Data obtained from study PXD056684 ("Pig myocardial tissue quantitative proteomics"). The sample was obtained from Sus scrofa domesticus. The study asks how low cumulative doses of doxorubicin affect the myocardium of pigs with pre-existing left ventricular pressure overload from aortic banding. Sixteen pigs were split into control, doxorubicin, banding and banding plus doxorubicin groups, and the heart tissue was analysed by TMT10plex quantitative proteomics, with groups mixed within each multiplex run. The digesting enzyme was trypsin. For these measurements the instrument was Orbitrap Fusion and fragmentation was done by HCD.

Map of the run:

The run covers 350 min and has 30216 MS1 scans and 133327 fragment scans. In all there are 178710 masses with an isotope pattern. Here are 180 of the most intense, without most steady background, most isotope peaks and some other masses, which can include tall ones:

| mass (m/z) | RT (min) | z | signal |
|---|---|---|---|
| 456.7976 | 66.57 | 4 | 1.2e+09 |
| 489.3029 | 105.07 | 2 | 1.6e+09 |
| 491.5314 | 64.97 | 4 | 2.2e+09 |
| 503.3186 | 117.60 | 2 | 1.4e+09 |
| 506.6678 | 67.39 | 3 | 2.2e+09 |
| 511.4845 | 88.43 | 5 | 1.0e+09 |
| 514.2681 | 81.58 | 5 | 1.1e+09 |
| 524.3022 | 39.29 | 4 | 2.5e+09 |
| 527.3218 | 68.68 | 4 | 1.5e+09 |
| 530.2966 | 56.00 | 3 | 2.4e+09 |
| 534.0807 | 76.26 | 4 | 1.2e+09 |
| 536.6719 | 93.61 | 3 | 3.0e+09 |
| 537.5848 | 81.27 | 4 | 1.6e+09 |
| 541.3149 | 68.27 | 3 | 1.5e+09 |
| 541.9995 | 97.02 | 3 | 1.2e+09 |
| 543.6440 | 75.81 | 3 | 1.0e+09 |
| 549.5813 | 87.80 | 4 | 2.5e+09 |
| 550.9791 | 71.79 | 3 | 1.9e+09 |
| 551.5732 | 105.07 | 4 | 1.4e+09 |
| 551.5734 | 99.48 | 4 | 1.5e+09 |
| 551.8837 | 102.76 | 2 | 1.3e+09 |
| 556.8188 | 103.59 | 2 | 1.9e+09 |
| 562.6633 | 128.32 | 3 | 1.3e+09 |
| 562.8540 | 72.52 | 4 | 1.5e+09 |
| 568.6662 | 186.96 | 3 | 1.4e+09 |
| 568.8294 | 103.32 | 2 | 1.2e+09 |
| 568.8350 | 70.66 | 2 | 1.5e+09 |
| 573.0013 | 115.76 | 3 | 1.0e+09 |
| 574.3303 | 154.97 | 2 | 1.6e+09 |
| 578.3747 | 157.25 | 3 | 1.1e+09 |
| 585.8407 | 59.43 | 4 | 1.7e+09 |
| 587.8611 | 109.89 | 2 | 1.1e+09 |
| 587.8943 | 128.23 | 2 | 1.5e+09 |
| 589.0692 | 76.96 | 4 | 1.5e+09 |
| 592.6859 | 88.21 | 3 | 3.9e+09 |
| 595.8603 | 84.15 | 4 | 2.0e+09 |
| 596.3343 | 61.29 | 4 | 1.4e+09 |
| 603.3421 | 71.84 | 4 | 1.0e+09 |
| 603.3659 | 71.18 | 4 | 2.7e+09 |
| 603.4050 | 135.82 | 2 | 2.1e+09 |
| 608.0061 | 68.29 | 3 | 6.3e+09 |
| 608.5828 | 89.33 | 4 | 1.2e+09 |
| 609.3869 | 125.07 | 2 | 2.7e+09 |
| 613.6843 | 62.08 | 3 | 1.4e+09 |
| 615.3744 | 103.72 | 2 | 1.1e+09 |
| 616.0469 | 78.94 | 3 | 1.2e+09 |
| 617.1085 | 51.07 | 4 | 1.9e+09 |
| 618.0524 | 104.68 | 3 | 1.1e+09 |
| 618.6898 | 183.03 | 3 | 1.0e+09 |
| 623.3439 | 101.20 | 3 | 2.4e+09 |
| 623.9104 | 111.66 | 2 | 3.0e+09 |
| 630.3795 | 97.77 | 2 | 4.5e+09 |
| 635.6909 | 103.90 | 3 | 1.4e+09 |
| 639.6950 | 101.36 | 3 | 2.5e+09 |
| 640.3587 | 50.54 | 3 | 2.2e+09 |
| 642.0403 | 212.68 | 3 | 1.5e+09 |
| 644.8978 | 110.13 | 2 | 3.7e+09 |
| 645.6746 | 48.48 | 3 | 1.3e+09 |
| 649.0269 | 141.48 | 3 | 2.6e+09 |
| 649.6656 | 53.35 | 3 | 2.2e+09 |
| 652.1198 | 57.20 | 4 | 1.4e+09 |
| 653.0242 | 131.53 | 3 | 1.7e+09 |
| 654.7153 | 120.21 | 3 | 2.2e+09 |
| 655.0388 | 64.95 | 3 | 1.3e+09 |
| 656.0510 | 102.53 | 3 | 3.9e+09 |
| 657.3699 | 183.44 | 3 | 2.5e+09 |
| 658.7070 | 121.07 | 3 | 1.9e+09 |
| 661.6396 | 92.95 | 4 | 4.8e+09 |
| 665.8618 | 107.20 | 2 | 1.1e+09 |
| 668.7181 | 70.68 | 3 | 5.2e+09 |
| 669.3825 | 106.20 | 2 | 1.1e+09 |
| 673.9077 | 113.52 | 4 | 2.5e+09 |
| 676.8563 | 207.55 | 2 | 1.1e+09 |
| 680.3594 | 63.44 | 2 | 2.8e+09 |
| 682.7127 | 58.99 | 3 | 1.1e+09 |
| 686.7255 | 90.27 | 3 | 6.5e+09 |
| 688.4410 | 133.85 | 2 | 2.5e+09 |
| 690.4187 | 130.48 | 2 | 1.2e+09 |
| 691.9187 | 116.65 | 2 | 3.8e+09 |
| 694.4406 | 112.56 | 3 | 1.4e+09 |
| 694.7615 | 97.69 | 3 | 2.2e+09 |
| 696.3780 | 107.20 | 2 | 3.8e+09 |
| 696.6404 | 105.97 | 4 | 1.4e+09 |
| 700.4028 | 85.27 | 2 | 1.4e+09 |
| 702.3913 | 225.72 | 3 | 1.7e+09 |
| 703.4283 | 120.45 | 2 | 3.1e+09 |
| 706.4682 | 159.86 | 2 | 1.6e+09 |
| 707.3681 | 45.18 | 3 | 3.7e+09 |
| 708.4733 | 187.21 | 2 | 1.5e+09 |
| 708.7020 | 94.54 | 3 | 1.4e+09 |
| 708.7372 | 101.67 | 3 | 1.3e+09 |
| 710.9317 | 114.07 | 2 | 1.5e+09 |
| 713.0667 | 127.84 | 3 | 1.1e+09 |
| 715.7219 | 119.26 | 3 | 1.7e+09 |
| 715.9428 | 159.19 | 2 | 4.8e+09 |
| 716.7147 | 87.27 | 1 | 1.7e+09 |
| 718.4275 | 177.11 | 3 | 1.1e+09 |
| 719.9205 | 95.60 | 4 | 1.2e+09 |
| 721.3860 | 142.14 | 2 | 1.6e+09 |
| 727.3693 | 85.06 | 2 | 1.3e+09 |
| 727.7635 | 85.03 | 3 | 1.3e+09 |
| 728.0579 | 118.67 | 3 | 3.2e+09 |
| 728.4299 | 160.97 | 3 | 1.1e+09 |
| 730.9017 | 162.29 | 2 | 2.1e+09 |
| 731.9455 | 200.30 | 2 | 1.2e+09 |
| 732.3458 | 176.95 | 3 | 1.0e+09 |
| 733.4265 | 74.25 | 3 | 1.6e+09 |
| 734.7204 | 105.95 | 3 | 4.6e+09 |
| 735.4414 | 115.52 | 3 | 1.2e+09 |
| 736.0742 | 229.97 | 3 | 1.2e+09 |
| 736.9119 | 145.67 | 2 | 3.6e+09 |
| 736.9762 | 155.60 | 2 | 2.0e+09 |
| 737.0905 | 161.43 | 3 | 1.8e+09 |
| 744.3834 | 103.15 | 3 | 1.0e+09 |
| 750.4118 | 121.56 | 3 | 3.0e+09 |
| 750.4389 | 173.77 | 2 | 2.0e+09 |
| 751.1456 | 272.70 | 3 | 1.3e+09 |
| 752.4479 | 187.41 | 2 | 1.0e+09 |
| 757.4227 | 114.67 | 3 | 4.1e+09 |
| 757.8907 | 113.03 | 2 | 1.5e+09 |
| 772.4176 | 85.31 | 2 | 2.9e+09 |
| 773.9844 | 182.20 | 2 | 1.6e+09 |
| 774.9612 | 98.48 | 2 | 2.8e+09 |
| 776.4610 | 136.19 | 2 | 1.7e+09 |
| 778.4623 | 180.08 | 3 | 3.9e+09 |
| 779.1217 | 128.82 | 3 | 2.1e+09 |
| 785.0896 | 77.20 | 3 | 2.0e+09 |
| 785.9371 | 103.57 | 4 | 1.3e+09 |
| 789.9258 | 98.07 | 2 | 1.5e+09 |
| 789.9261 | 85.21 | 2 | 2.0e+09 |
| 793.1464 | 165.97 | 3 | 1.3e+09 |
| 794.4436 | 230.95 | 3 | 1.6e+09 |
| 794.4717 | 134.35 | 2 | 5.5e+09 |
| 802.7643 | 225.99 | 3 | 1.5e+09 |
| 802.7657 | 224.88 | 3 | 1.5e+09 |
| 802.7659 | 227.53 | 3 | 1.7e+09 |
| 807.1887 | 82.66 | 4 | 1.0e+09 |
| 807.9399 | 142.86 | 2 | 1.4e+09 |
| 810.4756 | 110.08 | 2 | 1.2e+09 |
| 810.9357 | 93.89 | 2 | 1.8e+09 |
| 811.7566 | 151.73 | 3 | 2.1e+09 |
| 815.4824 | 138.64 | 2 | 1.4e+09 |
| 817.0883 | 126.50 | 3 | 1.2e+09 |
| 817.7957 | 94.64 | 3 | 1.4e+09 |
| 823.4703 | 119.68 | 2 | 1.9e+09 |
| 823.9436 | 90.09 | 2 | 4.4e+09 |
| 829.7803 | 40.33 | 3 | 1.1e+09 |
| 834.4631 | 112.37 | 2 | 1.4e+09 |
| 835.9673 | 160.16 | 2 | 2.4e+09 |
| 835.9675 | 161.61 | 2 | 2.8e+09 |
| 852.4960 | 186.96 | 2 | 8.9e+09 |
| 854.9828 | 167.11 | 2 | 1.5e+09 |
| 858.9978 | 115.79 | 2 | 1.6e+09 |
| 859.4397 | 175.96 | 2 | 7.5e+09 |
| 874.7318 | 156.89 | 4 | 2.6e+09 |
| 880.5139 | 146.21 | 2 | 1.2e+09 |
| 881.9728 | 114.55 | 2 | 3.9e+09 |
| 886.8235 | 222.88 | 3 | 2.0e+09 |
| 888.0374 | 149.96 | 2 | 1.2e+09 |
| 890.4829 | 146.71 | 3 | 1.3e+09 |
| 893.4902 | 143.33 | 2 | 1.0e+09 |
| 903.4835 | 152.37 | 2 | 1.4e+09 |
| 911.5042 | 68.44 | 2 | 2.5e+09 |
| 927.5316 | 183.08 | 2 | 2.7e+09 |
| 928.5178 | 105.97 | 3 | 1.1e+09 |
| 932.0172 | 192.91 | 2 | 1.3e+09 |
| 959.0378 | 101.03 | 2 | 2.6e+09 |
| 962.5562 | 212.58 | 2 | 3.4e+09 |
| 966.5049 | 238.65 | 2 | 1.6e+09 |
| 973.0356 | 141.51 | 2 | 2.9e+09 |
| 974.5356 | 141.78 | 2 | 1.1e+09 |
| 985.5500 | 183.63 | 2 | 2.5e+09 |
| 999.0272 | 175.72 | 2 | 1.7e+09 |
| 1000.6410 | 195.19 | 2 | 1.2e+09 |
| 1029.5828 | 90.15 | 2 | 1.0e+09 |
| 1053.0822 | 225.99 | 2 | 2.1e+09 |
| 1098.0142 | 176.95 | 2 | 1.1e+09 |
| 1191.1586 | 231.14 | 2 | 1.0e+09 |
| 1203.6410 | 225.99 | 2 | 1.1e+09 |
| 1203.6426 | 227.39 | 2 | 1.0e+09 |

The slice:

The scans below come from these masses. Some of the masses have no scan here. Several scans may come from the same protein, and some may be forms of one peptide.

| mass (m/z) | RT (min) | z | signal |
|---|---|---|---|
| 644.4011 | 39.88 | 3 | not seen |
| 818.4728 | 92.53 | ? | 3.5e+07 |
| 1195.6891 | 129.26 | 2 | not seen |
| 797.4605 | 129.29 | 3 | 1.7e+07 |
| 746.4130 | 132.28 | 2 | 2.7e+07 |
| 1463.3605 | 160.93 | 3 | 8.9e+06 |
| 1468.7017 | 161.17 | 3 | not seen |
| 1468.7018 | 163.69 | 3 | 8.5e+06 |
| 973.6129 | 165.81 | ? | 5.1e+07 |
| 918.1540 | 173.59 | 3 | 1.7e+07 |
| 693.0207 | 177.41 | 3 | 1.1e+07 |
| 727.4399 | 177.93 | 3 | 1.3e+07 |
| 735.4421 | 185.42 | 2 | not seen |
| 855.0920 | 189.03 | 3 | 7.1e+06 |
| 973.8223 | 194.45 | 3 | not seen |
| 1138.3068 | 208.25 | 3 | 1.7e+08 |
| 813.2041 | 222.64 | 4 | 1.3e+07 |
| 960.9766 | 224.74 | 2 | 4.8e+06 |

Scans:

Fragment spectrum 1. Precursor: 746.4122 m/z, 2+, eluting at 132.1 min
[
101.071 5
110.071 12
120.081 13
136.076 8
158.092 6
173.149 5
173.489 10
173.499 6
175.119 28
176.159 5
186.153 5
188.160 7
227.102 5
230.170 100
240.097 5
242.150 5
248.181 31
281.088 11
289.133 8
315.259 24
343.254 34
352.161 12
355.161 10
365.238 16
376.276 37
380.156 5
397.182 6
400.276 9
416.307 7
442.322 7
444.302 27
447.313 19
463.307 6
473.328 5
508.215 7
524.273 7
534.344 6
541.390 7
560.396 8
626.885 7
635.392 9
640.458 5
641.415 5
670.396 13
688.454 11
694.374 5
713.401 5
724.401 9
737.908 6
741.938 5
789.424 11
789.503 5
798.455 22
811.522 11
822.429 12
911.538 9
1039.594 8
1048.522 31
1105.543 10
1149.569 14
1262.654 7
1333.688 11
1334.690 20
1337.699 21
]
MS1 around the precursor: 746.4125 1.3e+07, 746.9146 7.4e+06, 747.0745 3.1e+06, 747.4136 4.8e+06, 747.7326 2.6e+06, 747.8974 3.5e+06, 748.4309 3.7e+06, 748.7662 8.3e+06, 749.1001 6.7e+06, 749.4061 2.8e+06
Rank 1: [TMT6plex]-LTPEQLQFMR (secure, 99%)
Peak labels:
- immonium Q, 101.07
- immonium F, 120.08
- y1-NH3, 158.09
- y1, 175.12
- cleaved tag, 230.17
- y2-NH3, 289.13
- a1, 315.26
- b1, 343.25
- int PEQ, 355.16
- a2, 416.31
- b2, 444.30
- b4, 670.40
- y5, 694.37
- b5, 798.46
- y6, 822.43
- b6, 911.54
- b7, 1039.59
- y8, 1048.52
- y9, 1149.57

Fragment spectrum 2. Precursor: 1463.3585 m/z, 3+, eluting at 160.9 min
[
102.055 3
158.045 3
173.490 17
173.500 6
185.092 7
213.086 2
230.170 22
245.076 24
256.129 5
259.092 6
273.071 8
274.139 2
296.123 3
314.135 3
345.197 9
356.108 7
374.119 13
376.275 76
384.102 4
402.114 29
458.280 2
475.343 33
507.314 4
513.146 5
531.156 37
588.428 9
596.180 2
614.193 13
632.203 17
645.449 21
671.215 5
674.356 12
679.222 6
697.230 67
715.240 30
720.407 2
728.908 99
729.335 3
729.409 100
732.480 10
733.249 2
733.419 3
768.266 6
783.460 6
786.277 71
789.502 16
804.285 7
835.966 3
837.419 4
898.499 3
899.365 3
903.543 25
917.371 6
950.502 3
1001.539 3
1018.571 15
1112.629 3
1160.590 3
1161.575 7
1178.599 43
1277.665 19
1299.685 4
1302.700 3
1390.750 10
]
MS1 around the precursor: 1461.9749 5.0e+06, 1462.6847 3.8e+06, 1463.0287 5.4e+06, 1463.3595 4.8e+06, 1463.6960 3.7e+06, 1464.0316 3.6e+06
Rank 1: [TMT6plex]-LLTHPC[Carbamidomethyl]TSADC[Carbamidomethyl]TK[TMT6plex]MC[Carbamidomethyl]DDEETTALVC[Carbamidomethyl]DNGSGLVK[TMT6plex] isolated at M+2 (probable, 90%)
Peak labels:
- immonium E, 102.06
- cleaved tag, 230.17
- int TTA-H2O, 256.13
- int TTA, 274.14
- int DEE-H2O, 356.11
- int DEE, 374.12
- y1, 376.28
- y2, 475.34
- y3, 588.43
- y4, 645.45
- y5, 732.48
- y6, 789.50
- y7, 903.54
- y8-NH3, 1001.54
- y8, 1018.57
- y9-H2O, 1160.59
- y9-NH3, 1161.58
- y9, 1178.60
- y10, 1277.67
- y11, 1390.75

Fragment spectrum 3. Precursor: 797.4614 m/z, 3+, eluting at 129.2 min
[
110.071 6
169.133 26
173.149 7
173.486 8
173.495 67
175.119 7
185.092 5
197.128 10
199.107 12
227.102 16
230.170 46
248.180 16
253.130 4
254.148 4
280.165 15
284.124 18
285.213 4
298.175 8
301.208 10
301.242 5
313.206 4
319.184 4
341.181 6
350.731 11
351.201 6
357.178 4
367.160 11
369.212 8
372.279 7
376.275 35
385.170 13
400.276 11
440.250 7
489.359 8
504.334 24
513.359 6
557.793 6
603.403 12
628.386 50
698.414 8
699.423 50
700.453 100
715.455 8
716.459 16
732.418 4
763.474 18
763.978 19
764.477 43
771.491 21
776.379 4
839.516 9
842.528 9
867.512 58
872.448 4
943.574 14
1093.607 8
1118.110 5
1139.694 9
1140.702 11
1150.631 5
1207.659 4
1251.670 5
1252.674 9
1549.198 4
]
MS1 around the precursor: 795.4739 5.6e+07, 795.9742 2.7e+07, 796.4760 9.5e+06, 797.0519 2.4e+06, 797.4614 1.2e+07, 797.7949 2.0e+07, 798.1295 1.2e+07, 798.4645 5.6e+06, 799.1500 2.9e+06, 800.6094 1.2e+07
Rank 1: [TMT6plex]-AVLDAPAPEGTPVTAAPVQK[TMT6plex] (secure, 99%)
Peak labels:
- int PV-CO, 169.13
- int PV, 197.13
- int TP, 199.11
- int PE, 227.10
- cleaved tag, 230.17
- int TPV-H2O, 280.17
- int DAP, 284.12
- int TPV, 298.18
- b1, 301.21
- int TAAP, 341.18
- y4^2+, 350.73
- int PVTA, 369.21
- a2, 372.28
- y1, 376.28
- int PEGT, 385.17
- b2, 400.28
- int PVTAA, 440.25
- y2, 504.33
- b3, 513.36
- y3, 603.40
- b4, 628.39
- b5, 699.42
- y4, 700.45
- y5, 771.49
- a7, 839.52
- y6, 842.53
- b7, 867.51
- y7, 943.57
- b9, 1093.61
- y9, 1139.69
- y9 iso1, 1140.70
- b10, 1150.63
- b11, 1251.67

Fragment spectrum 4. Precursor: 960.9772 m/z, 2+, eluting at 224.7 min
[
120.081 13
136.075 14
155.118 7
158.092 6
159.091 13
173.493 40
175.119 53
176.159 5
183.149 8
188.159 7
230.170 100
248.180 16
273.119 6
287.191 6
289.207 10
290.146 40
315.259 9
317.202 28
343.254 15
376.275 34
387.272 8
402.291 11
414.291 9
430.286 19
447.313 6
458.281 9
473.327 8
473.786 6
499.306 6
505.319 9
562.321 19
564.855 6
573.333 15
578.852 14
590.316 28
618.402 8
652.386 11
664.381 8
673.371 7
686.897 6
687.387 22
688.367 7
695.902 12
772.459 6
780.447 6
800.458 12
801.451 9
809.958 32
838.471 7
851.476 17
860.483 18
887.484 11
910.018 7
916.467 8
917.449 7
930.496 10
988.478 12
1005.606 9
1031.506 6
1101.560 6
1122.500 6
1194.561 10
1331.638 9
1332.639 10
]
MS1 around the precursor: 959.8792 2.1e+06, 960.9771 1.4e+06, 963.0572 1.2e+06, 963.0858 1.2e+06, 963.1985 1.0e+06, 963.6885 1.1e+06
Rank 1: [TMT6plex]-SLC[Carbamidomethyl]PISWVSAWDDR (secure, 99%)
Peak labels:
- y1-NH3, 158.09
- immonium W, 159.09
- y1, 175.12
- cleaved tag, 230.17
- y2-NH3, 273.12
- a1, 289.21
- y2, 290.15
- b1, 317.20
- a2, 402.29
- b2, 430.29
- a3, 562.32
- b3, 590.32
- a5, 772.46
- b5, 800.46
- b6, 887.48
- y11, 1331.64
- y11 iso1, 1332.64

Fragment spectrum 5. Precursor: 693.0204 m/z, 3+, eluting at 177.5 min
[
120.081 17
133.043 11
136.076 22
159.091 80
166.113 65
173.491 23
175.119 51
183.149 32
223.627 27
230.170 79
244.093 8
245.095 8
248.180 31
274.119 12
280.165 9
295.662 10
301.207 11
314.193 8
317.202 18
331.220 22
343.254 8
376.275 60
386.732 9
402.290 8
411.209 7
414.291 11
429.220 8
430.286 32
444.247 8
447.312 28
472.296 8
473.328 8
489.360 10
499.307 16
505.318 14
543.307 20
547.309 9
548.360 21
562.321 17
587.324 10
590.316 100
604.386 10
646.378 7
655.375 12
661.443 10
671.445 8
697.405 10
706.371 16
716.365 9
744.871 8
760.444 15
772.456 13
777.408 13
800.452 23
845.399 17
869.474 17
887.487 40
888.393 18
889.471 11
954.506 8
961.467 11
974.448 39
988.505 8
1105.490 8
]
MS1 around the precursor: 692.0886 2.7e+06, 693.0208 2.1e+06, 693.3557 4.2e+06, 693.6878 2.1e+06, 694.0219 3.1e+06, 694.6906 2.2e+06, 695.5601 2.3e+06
Against scan 4, this peptide measures about 156.10 Da heavier. Shared peaks include that scan's b1, b2, b3, b5, b6 and y1.
Rank 1: [TMT6plex]-SLC[Carbamidomethyl]PISWVSAWDDRR (secure, 99%)
Peak labels:
- immonium C(cam), 133.04
- immonium W, 159.09
- y2^2+, 166.11
- y1, 175.12
- y3^2+, 223.63
- cleaved tag, 230.17
- int LC[Carbamidomethyl], 274.12
- y2-NH3, 314.19
- b1, 317.20
- y2, 331.22
- a2, 402.29
- y3-NH3, 429.22
- b2, 430.29
- a3, 562.32
- b3, 590.32
- a5, 772.46
- b5, 800.45
- b6-H2O, 869.47
- b6, 887.49
- y7-NH3, 888.39

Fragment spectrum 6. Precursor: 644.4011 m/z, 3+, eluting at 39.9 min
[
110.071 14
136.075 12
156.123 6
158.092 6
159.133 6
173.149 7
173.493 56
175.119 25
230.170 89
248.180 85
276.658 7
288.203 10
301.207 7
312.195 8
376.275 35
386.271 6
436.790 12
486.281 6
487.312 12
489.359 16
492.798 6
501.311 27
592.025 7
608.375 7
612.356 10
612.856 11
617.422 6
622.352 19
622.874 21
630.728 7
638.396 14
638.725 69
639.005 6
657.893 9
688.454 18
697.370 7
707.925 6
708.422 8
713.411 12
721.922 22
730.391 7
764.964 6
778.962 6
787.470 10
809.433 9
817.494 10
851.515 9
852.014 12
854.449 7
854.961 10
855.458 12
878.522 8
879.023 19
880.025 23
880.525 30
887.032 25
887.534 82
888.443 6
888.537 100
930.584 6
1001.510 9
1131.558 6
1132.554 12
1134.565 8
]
Rank 1: [TMT6plex]-RK[TMT6plex]EEIEAQIK[TMT6plex] (secure, 99%)
Peak labels:
- cleaved tag, 230.17
- y1, 376.28
- b1, 386.27
- b3^2+, 436.79
- y2, 489.36
- b4-NH3^2+, 492.80
- b4^2+, 501.31
- y3, 617.42
- precursor-H2O^3+, 638.40
- precursor-NH3^3+, 638.73
- b7^2+, 657.89
- y4, 688.45
- b8-NH3^2+, 713.41
- b8^2+, 721.92
- y5, 817.49
- y6, 930.58

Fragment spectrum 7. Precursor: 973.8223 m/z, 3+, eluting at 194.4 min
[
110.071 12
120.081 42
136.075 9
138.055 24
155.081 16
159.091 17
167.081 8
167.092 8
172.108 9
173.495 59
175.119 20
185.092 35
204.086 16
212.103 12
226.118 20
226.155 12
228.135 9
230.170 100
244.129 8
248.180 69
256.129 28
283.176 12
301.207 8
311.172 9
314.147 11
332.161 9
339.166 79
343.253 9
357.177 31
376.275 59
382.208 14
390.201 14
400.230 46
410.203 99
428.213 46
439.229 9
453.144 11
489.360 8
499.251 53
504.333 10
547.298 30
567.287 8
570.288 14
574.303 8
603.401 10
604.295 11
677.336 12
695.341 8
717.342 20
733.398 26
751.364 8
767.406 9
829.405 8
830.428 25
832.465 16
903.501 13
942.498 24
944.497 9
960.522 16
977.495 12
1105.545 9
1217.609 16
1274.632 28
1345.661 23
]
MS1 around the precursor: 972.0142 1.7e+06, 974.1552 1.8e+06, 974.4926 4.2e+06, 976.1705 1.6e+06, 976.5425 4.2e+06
Rank 1: [Acetyl]-AAATAAAGPGVGGAGAAGPGVAGPC[Carbamidomethyl]GAVSVFPGAR (probable, 90%)
Peak labels:
- immonium F, 120.08
- int GP, 155.08
- b2-H2O, 167.08
- y1, 175.12
- b2, 185.09
- int GPG, 212.10
- int AGP, 226.12
- a3, 228.14
- int AAT, 244.13
- b3, 256.13
- int GPGV, 311.17
- b4-H2O, 339.17
- b4, 357.18
- int PGVAG, 382.21
- y4, 400.23
- b5-H2O, 410.20
- b5, 428.21
- int PGVGGA, 439.23
- b6, 499.25
- y5, 547.30
- b7, 570.29
- y7, 733.40
- y8, 832.47
- y9, 903.50
- y10, 960.52
- y12, 1217.61
- y13, 1274.63
- y14, 1345.66

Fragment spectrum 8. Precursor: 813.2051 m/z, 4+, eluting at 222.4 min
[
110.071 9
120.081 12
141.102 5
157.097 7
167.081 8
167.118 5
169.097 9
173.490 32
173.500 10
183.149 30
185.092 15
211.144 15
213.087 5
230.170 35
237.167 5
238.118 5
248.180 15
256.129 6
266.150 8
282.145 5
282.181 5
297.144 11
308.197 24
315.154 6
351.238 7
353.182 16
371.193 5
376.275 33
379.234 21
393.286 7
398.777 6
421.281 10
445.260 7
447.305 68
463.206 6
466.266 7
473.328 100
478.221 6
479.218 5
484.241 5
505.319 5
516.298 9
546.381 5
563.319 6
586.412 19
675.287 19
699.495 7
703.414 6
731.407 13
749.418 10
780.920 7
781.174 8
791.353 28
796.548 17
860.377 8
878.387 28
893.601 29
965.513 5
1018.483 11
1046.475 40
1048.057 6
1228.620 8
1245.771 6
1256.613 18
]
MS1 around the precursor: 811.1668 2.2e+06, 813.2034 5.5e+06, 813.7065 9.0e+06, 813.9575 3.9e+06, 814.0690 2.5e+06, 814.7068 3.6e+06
Rank 1: [TMT6plex]-AGSAC[Carbamidomethyl]DSPAPIPSVSPPLAPSPAPPLLPK[TMT6plex] (probable, 90%)
Peak labels:
- int PA-CO, 141.10
- int SP-CO, 157.10
- int SP-H2O, 167.08
- int PA, 169.10
- int PI-CO, 183.15
- int SP, 185.09
- int PI, 211.14
- cleaved tag, 230.17
- y2^2+, 237.17
- int SPA-H2O, 238.12
- int SPA, 256.13
- int PAP, 266.15
- int SPP, 282.15
- int API, 282.18
- int PIP, 308.20
- int SPAP, 353.18
- int PSVS, 371.19
- y1, 376.28
- int PAPI, 379.23
- y5^2+, 398.78
- int PPLL, 421.28
- b3, 445.26
- y6^2+, 447.31
- int PLAPS, 466.27
- y2, 473.33
- b4, 516.30
- int PAPIPS, 563.32
- y3, 586.41
- y4, 699.50
- b6, 791.35
- y5, 796.55
- b7-H2O, 860.38
- b7, 878.39
- y6, 893.60
- a9, 1018.48
- b9, 1046.48
- a11, 1228.62
- y10, 1245.77
- b11, 1256.61

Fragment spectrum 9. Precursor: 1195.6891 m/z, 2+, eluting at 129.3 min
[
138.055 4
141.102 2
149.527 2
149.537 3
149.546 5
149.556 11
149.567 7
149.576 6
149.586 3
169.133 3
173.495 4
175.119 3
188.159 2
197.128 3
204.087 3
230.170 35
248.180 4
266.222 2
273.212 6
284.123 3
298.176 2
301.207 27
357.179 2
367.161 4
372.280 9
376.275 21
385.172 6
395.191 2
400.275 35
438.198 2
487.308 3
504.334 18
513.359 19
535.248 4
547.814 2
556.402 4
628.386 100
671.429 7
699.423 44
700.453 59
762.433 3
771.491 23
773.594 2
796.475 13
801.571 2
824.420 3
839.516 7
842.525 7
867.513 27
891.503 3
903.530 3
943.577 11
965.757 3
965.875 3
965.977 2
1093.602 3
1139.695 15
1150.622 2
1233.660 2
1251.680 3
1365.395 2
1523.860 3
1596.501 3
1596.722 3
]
Same neutral mass as scan 3, at another charge and at about the same time. Recurring here: scan 3's b11, y1, y2, y4, y5, y6, y7 and y9.
Rank 1: [TMT6plex]-AVLDAPAPEGTPVTAAPVQK[TMT6plex] (secure, 99%)
Peak labels:
- int PV-CO, 169.13
- int PV, 197.13
- cleaved tag, 230.17
- a1, 273.21
- int DAP, 284.12
- int TPV, 298.18
- b1, 301.21
- a2, 372.28
- y1, 376.28
- int PEGT, 385.17
- int PAPE, 395.19
- b2, 400.28
- y2-NH3, 487.31
- y2, 504.33
- b3, 513.36
- b4, 628.39
- a5, 671.43
- b5, 699.42
- y4, 700.45
- y13^2+, 762.43
- y5, 771.49
- b6, 796.48
- a7, 839.52
- y6, 842.53
- b7, 867.51
- y7, 943.58
- b9, 1093.60
- y9, 1139.70
- b10, 1150.62
- b11-H2O, 1233.66
- b11, 1251.68
- y13, 1523.86

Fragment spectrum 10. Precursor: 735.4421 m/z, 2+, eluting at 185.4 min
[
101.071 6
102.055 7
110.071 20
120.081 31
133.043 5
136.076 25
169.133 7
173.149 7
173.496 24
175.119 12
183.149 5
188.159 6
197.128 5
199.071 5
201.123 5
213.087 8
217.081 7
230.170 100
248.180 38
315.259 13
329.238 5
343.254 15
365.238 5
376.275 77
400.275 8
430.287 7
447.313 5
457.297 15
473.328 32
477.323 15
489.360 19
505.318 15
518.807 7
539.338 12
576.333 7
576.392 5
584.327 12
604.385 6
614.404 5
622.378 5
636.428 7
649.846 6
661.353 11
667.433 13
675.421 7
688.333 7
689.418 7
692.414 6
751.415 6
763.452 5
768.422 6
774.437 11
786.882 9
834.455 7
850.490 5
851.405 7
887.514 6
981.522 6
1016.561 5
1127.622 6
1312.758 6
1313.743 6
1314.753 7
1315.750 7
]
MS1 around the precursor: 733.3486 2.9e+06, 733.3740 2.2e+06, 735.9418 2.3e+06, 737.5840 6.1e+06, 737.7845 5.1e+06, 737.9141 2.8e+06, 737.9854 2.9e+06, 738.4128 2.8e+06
Rank 1: [TMT6plex]-LSFQEFLK[TMT6plex] (secure, 99%)
Peak labels:
- immonium Q, 101.07
- immonium E, 102.06
- immonium F, 120.08
- cleaved tag, 230.17
- a1, 315.26
- b1, 343.25
- y1, 376.28
- b2, 430.29
- y2, 489.36
- y3, 636.43
- b5, 834.46
- b6, 981.52
- y7, 1127.62

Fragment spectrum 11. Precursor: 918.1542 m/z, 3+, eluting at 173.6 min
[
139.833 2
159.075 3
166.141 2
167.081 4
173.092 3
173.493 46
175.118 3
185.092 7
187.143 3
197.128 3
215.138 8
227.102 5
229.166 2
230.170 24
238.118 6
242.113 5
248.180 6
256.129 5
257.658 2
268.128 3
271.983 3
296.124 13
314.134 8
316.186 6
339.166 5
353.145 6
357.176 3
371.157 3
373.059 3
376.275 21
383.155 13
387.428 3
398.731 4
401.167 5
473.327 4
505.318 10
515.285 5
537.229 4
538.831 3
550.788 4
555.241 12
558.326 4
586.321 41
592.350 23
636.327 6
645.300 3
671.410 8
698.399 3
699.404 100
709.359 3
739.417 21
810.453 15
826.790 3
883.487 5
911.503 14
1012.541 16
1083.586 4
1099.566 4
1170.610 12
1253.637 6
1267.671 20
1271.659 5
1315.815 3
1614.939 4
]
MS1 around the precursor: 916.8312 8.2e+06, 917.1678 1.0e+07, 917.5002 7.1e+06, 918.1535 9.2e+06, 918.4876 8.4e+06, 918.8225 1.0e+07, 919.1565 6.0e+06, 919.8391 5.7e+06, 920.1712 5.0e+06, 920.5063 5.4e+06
Rank 1: [TMT6plex]-GPMALPSESATLTPSATTAFSEK[TMT6plex] (secure, 99%)
Peak labels:
- int SA, 159.08
- int PS-H2O, 167.08
- int AT, 173.09
- int PS, 185.09
- int TL-CO, 187.14
- int TL-H2O, 197.13
- int TL, 215.14
- cleaved tag, 230.17
- int PSA-H2O, 238.12
- int PSA, 256.13
- int PSE-H2O, 296.12
- int PSE, 314.13
- int TLT, 316.19
- int TPSA, 357.18
- y1, 376.28
- int PSES, 401.17
- y2, 505.32
- b3, 515.29
- a4, 558.33
- b4, 586.32
- y3, 592.35
- a5, 671.41
- b5, 699.40
- y4, 739.42
- y5, 810.45
- b7, 883.49
- y6, 911.50
- b8, 1012.54
- y8, 1083.59
- b9, 1099.57
- b10, 1170.61
- b11-H2O, 1253.64
- y10, 1267.67
- b11, 1271.66

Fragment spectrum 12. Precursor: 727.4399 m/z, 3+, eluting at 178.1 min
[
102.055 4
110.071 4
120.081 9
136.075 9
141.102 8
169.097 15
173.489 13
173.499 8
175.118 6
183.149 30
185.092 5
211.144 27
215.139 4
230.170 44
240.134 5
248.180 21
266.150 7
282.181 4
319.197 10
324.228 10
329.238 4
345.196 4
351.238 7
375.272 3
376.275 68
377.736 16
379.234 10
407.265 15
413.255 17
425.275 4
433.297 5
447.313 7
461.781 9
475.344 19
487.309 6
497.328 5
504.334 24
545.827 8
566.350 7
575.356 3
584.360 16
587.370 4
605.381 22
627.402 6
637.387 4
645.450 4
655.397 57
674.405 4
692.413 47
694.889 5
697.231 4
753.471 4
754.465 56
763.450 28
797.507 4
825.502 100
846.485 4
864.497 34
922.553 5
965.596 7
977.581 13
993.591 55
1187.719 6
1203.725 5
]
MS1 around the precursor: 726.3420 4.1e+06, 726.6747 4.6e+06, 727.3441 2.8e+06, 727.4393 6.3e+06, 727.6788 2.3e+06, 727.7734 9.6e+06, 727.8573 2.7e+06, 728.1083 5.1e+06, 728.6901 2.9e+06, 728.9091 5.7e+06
Rank 1: [TMT6plex]-GPLSAVAPAPLLTASTQK[TMT6plex] (secure, 99%)
Peak labels:
- int AP-CO, 141.10
- int AP, 169.10
- int PL-CO, 183.15
- int PL, 211.14
- int LT, 215.14
- cleaved tag, 230.17
- int APA, 240.13
- int PAP, 266.15
- int APL, 282.18
- int PLL, 324.23
- y1, 376.28
- int PAPL, 379.23
- int PLLT, 425.28
- y2-NH3, 487.31
- b3, 497.33
- y2, 504.33
- b4-H2O, 566.35
- b4, 584.36
- y3-H2O, 587.37
- y3, 605.38
- a5, 627.40
- b5-H2O, 637.39
- b5, 655.40
- y4-H2O, 674.41
- y4, 692.41
- b6, 754.47
- y5, 763.45
- a7, 797.51
- b7, 825.50
- y6-H2O, 846.49
- y6, 864.50
- b8, 922.55
- a9, 965.60
- y7, 977.58
- b9, 993.59
- y9, 1187.72
- b11, 1203.73

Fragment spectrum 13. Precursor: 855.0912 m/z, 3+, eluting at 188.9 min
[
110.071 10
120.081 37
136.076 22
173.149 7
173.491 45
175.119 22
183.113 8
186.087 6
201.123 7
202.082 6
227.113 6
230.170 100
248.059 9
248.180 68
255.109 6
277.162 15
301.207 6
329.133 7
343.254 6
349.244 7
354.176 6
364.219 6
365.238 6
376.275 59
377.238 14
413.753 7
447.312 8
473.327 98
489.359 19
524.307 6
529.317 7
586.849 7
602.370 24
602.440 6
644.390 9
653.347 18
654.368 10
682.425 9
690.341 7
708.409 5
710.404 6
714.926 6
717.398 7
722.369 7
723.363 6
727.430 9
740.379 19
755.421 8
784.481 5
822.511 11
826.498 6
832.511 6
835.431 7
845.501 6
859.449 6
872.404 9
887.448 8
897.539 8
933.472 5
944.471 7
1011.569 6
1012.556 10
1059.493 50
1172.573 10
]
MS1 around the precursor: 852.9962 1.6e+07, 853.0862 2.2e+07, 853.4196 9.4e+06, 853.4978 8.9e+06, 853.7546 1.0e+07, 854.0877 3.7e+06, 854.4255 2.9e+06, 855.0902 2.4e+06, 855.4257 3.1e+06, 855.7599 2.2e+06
Rank 1: unidentified

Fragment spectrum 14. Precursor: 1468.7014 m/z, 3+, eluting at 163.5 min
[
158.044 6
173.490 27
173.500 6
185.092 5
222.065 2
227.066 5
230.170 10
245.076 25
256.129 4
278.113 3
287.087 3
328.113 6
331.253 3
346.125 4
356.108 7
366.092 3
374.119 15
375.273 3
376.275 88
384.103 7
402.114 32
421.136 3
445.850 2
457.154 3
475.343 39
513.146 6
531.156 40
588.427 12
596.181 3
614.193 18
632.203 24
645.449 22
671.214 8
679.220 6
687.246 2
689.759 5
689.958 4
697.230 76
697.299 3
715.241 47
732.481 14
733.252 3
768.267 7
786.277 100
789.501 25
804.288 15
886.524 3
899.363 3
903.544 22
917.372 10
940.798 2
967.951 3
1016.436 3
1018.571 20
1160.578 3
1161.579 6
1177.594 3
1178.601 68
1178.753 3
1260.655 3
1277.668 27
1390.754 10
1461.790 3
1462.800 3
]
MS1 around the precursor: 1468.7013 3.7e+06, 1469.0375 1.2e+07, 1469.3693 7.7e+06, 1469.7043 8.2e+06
Rank 1: [TMT6plex]-LLTHPC[Carbamidomethyl]TSADC[Carbamidomethyl]TK[TMT6plex]M[Oxidation]C[Carbamidomethyl]DDEETTALVC[Carbamidomethyl]DNGSGLVK[TMT6plex] isolated at M+2 (favoured, 70%); alternatively [TMT6plex]-LLTHP[Oxidation]C[Carbamidomethyl]TSADC[Carbamidomethyl]TK[TMT6plex]MC[Carbamidomethyl]DDEETTALVC[Carbamidomethyl]DNGSGLVK[TMT6plex] isolated at M+2 (outside chance, 15%)
The peaks do not settle the modification site.
Peak labels (top candidate):
- cleaved tag, 230.17
- int DEE-H2O, 356.11
- int DEE, 374.12
- y1, 376.28
- y2, 475.34
- y3, 588.43
- y4, 645.45
- y5, 732.48
- y6, 789.50
- y7-NH3, 886.52
- y7, 903.54
- y8, 1018.57
- y9-NH3, 1161.58
- y9, 1178.60
- y10, 1277.67
- y11, 1390.75
- y12, 1461.79
- y12 iso1, 1462.80

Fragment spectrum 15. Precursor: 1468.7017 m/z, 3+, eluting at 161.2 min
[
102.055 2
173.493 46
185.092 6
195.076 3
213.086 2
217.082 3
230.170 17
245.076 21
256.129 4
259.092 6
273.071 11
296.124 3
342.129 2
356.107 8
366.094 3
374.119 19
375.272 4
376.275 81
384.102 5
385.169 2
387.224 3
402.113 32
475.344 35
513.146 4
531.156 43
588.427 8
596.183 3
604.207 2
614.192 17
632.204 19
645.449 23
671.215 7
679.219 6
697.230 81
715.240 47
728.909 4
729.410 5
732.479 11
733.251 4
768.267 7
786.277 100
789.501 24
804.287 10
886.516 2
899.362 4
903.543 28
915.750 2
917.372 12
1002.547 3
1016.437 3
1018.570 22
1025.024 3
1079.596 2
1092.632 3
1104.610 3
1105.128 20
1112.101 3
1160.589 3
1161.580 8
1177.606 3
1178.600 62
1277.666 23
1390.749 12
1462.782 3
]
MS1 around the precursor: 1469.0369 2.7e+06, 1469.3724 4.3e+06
Rank 1: [TMT6plex]-LLTHPC[Carbamidomethyl]TSADC[Carbamidomethyl]TK[TMT6plex]M[Oxidation]C[Carbamidomethyl]DDEETTALVC[Carbamidomethyl]DNGSGLVK[TMT6plex] isolated at M+2 (favoured, 70%); alternatively [TMT6plex]-LLTHP[Oxidation]C[Carbamidomethyl]TSADC[Carbamidomethyl]TK[TMT6plex]MC[Carbamidomethyl]DDEETTALVC[Carbamidomethyl]DNGSGLVK[TMT6plex] isolated at M+2 (outside chance, 15%)
The peaks do not settle the modification site.
Peak labels (top candidate):
- immonium E, 102.06
- cleaved tag, 230.17
- int DEE-H2O, 356.11
- int DEE, 374.12
- y1, 376.28
- int TTAL, 387.22
- y2, 475.34
- y3, 588.43
- y4, 645.45
- y5, 732.48
- y6, 789.50
- y7-NH3, 886.52
- y7, 903.54
- y8, 1018.57
- y9-H2O, 1160.59
- y9-NH3, 1161.58
- y9, 1178.60
- y10, 1277.67
- y11, 1390.75

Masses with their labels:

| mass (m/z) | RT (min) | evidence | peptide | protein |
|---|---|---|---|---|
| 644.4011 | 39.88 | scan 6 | [TMT6plex]-RK[TMT6plex]EEIEAQIK[TMT6plex] | PSMD9 |
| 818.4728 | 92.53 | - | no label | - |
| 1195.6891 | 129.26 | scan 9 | [TMT6plex]-AVLDAPAPEGTPVTAAPVQK[TMT6plex] | Nascent polypeptide associated complex subunit alpha (A0A8D2C507) |
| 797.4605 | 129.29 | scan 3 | [TMT6plex]-AVLDAPAPEGTPVTAAPVQK[TMT6plex] | Nascent polypeptide associated complex subunit alpha (A0A8D2C507) |
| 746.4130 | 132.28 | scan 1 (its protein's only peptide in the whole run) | [TMT6plex]-LTPEQLQFMR | Cytochrome c oxidase assembly factor 3 (A0A4X1TYI7) (rests on one peptide) |
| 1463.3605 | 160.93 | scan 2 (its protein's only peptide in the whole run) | [TMT6plex]-LLTHPC[Carbamidomethyl]TSADC[Carbamidomethyl]TK[TMT6plex]MC[Carbamidomethyl]DDEETTALVC[Carbamidomethyl]DNGSGLVK[TMT6plex] isolated at M+2 | ACTC1 (rests on one peptide) |
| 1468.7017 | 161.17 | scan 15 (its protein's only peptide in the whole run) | [TMT6plex]-LLTHPC[Carbamidomethyl]TSADC[Carbamidomethyl]TK[TMT6plex]M[Oxidation]C[Carbamidomethyl]DDEETTALVC[Carbamidomethyl]DNGSGLVK[TMT6plex] isolated at M+2 (site uncertain) | ACTC1 (rests on one peptide) |
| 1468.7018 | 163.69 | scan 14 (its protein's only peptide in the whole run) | [TMT6plex]-LLTHPC[Carbamidomethyl]TSADC[Carbamidomethyl]TK[TMT6plex]M[Oxidation]C[Carbamidomethyl]DDEETTALVC[Carbamidomethyl]DNGSGLVK[TMT6plex] isolated at M+2 (site uncertain) | ACTC1 (rests on one peptide) |
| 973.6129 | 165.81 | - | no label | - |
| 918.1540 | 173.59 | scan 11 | [TMT6plex]-GPMALPSESATLTPSATTAFSEK[TMT6plex] | Nascent polypeptide associated complex subunit alpha (A0A8D2C507) |
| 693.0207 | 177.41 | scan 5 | [TMT6plex]-SLC[Carbamidomethyl]PISWVSAWDDRR | COX6B |
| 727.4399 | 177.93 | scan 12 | [TMT6plex]-GPLSAVAPAPLLTASTQK[TMT6plex] | Nascent polypeptide associated complex subunit alpha (A0A8D2C507) |
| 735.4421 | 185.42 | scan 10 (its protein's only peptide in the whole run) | [TMT6plex]-LSFQEFLK[TMT6plex] | FSTL1 (rests on one peptide) |
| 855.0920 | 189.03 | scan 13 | no label | - |
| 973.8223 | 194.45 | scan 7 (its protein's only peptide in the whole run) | [Acetyl]-AAATAAAGPGVGGAGAAGPGVAGPC[Carbamidomethyl]GAVSVFPGAR | CARM1 (rests on one peptide) |
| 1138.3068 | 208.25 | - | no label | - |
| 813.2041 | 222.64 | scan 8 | [TMT6plex]-AGSAC[Carbamidomethyl]DSPAPIPSVSPPLAPSPAPPLLPK[TMT6plex] | Nascent polypeptide associated complex subunit alpha (A0A8D2C507) |
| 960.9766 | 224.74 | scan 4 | [TMT6plex]-SLC[Carbamidomethyl]PISWVSAWDDR | COX6B |

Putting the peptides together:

- Scans 3, 8, 9, 11 and 12: 4 peptides of Nascent polypeptide associated complex subunit alpha (A0A8D2C507). These scans cover residues 1546-1565, 1590-1607, 1633-1655 and 1660-1688 of its 1953 residues.
- Scans 4 and 5: 2 peptides of Cytochrome c oxidase subunit 6B1 (COX6B, A0A4X1TKD2). These scans cover residues 79-93 of its 102 residues.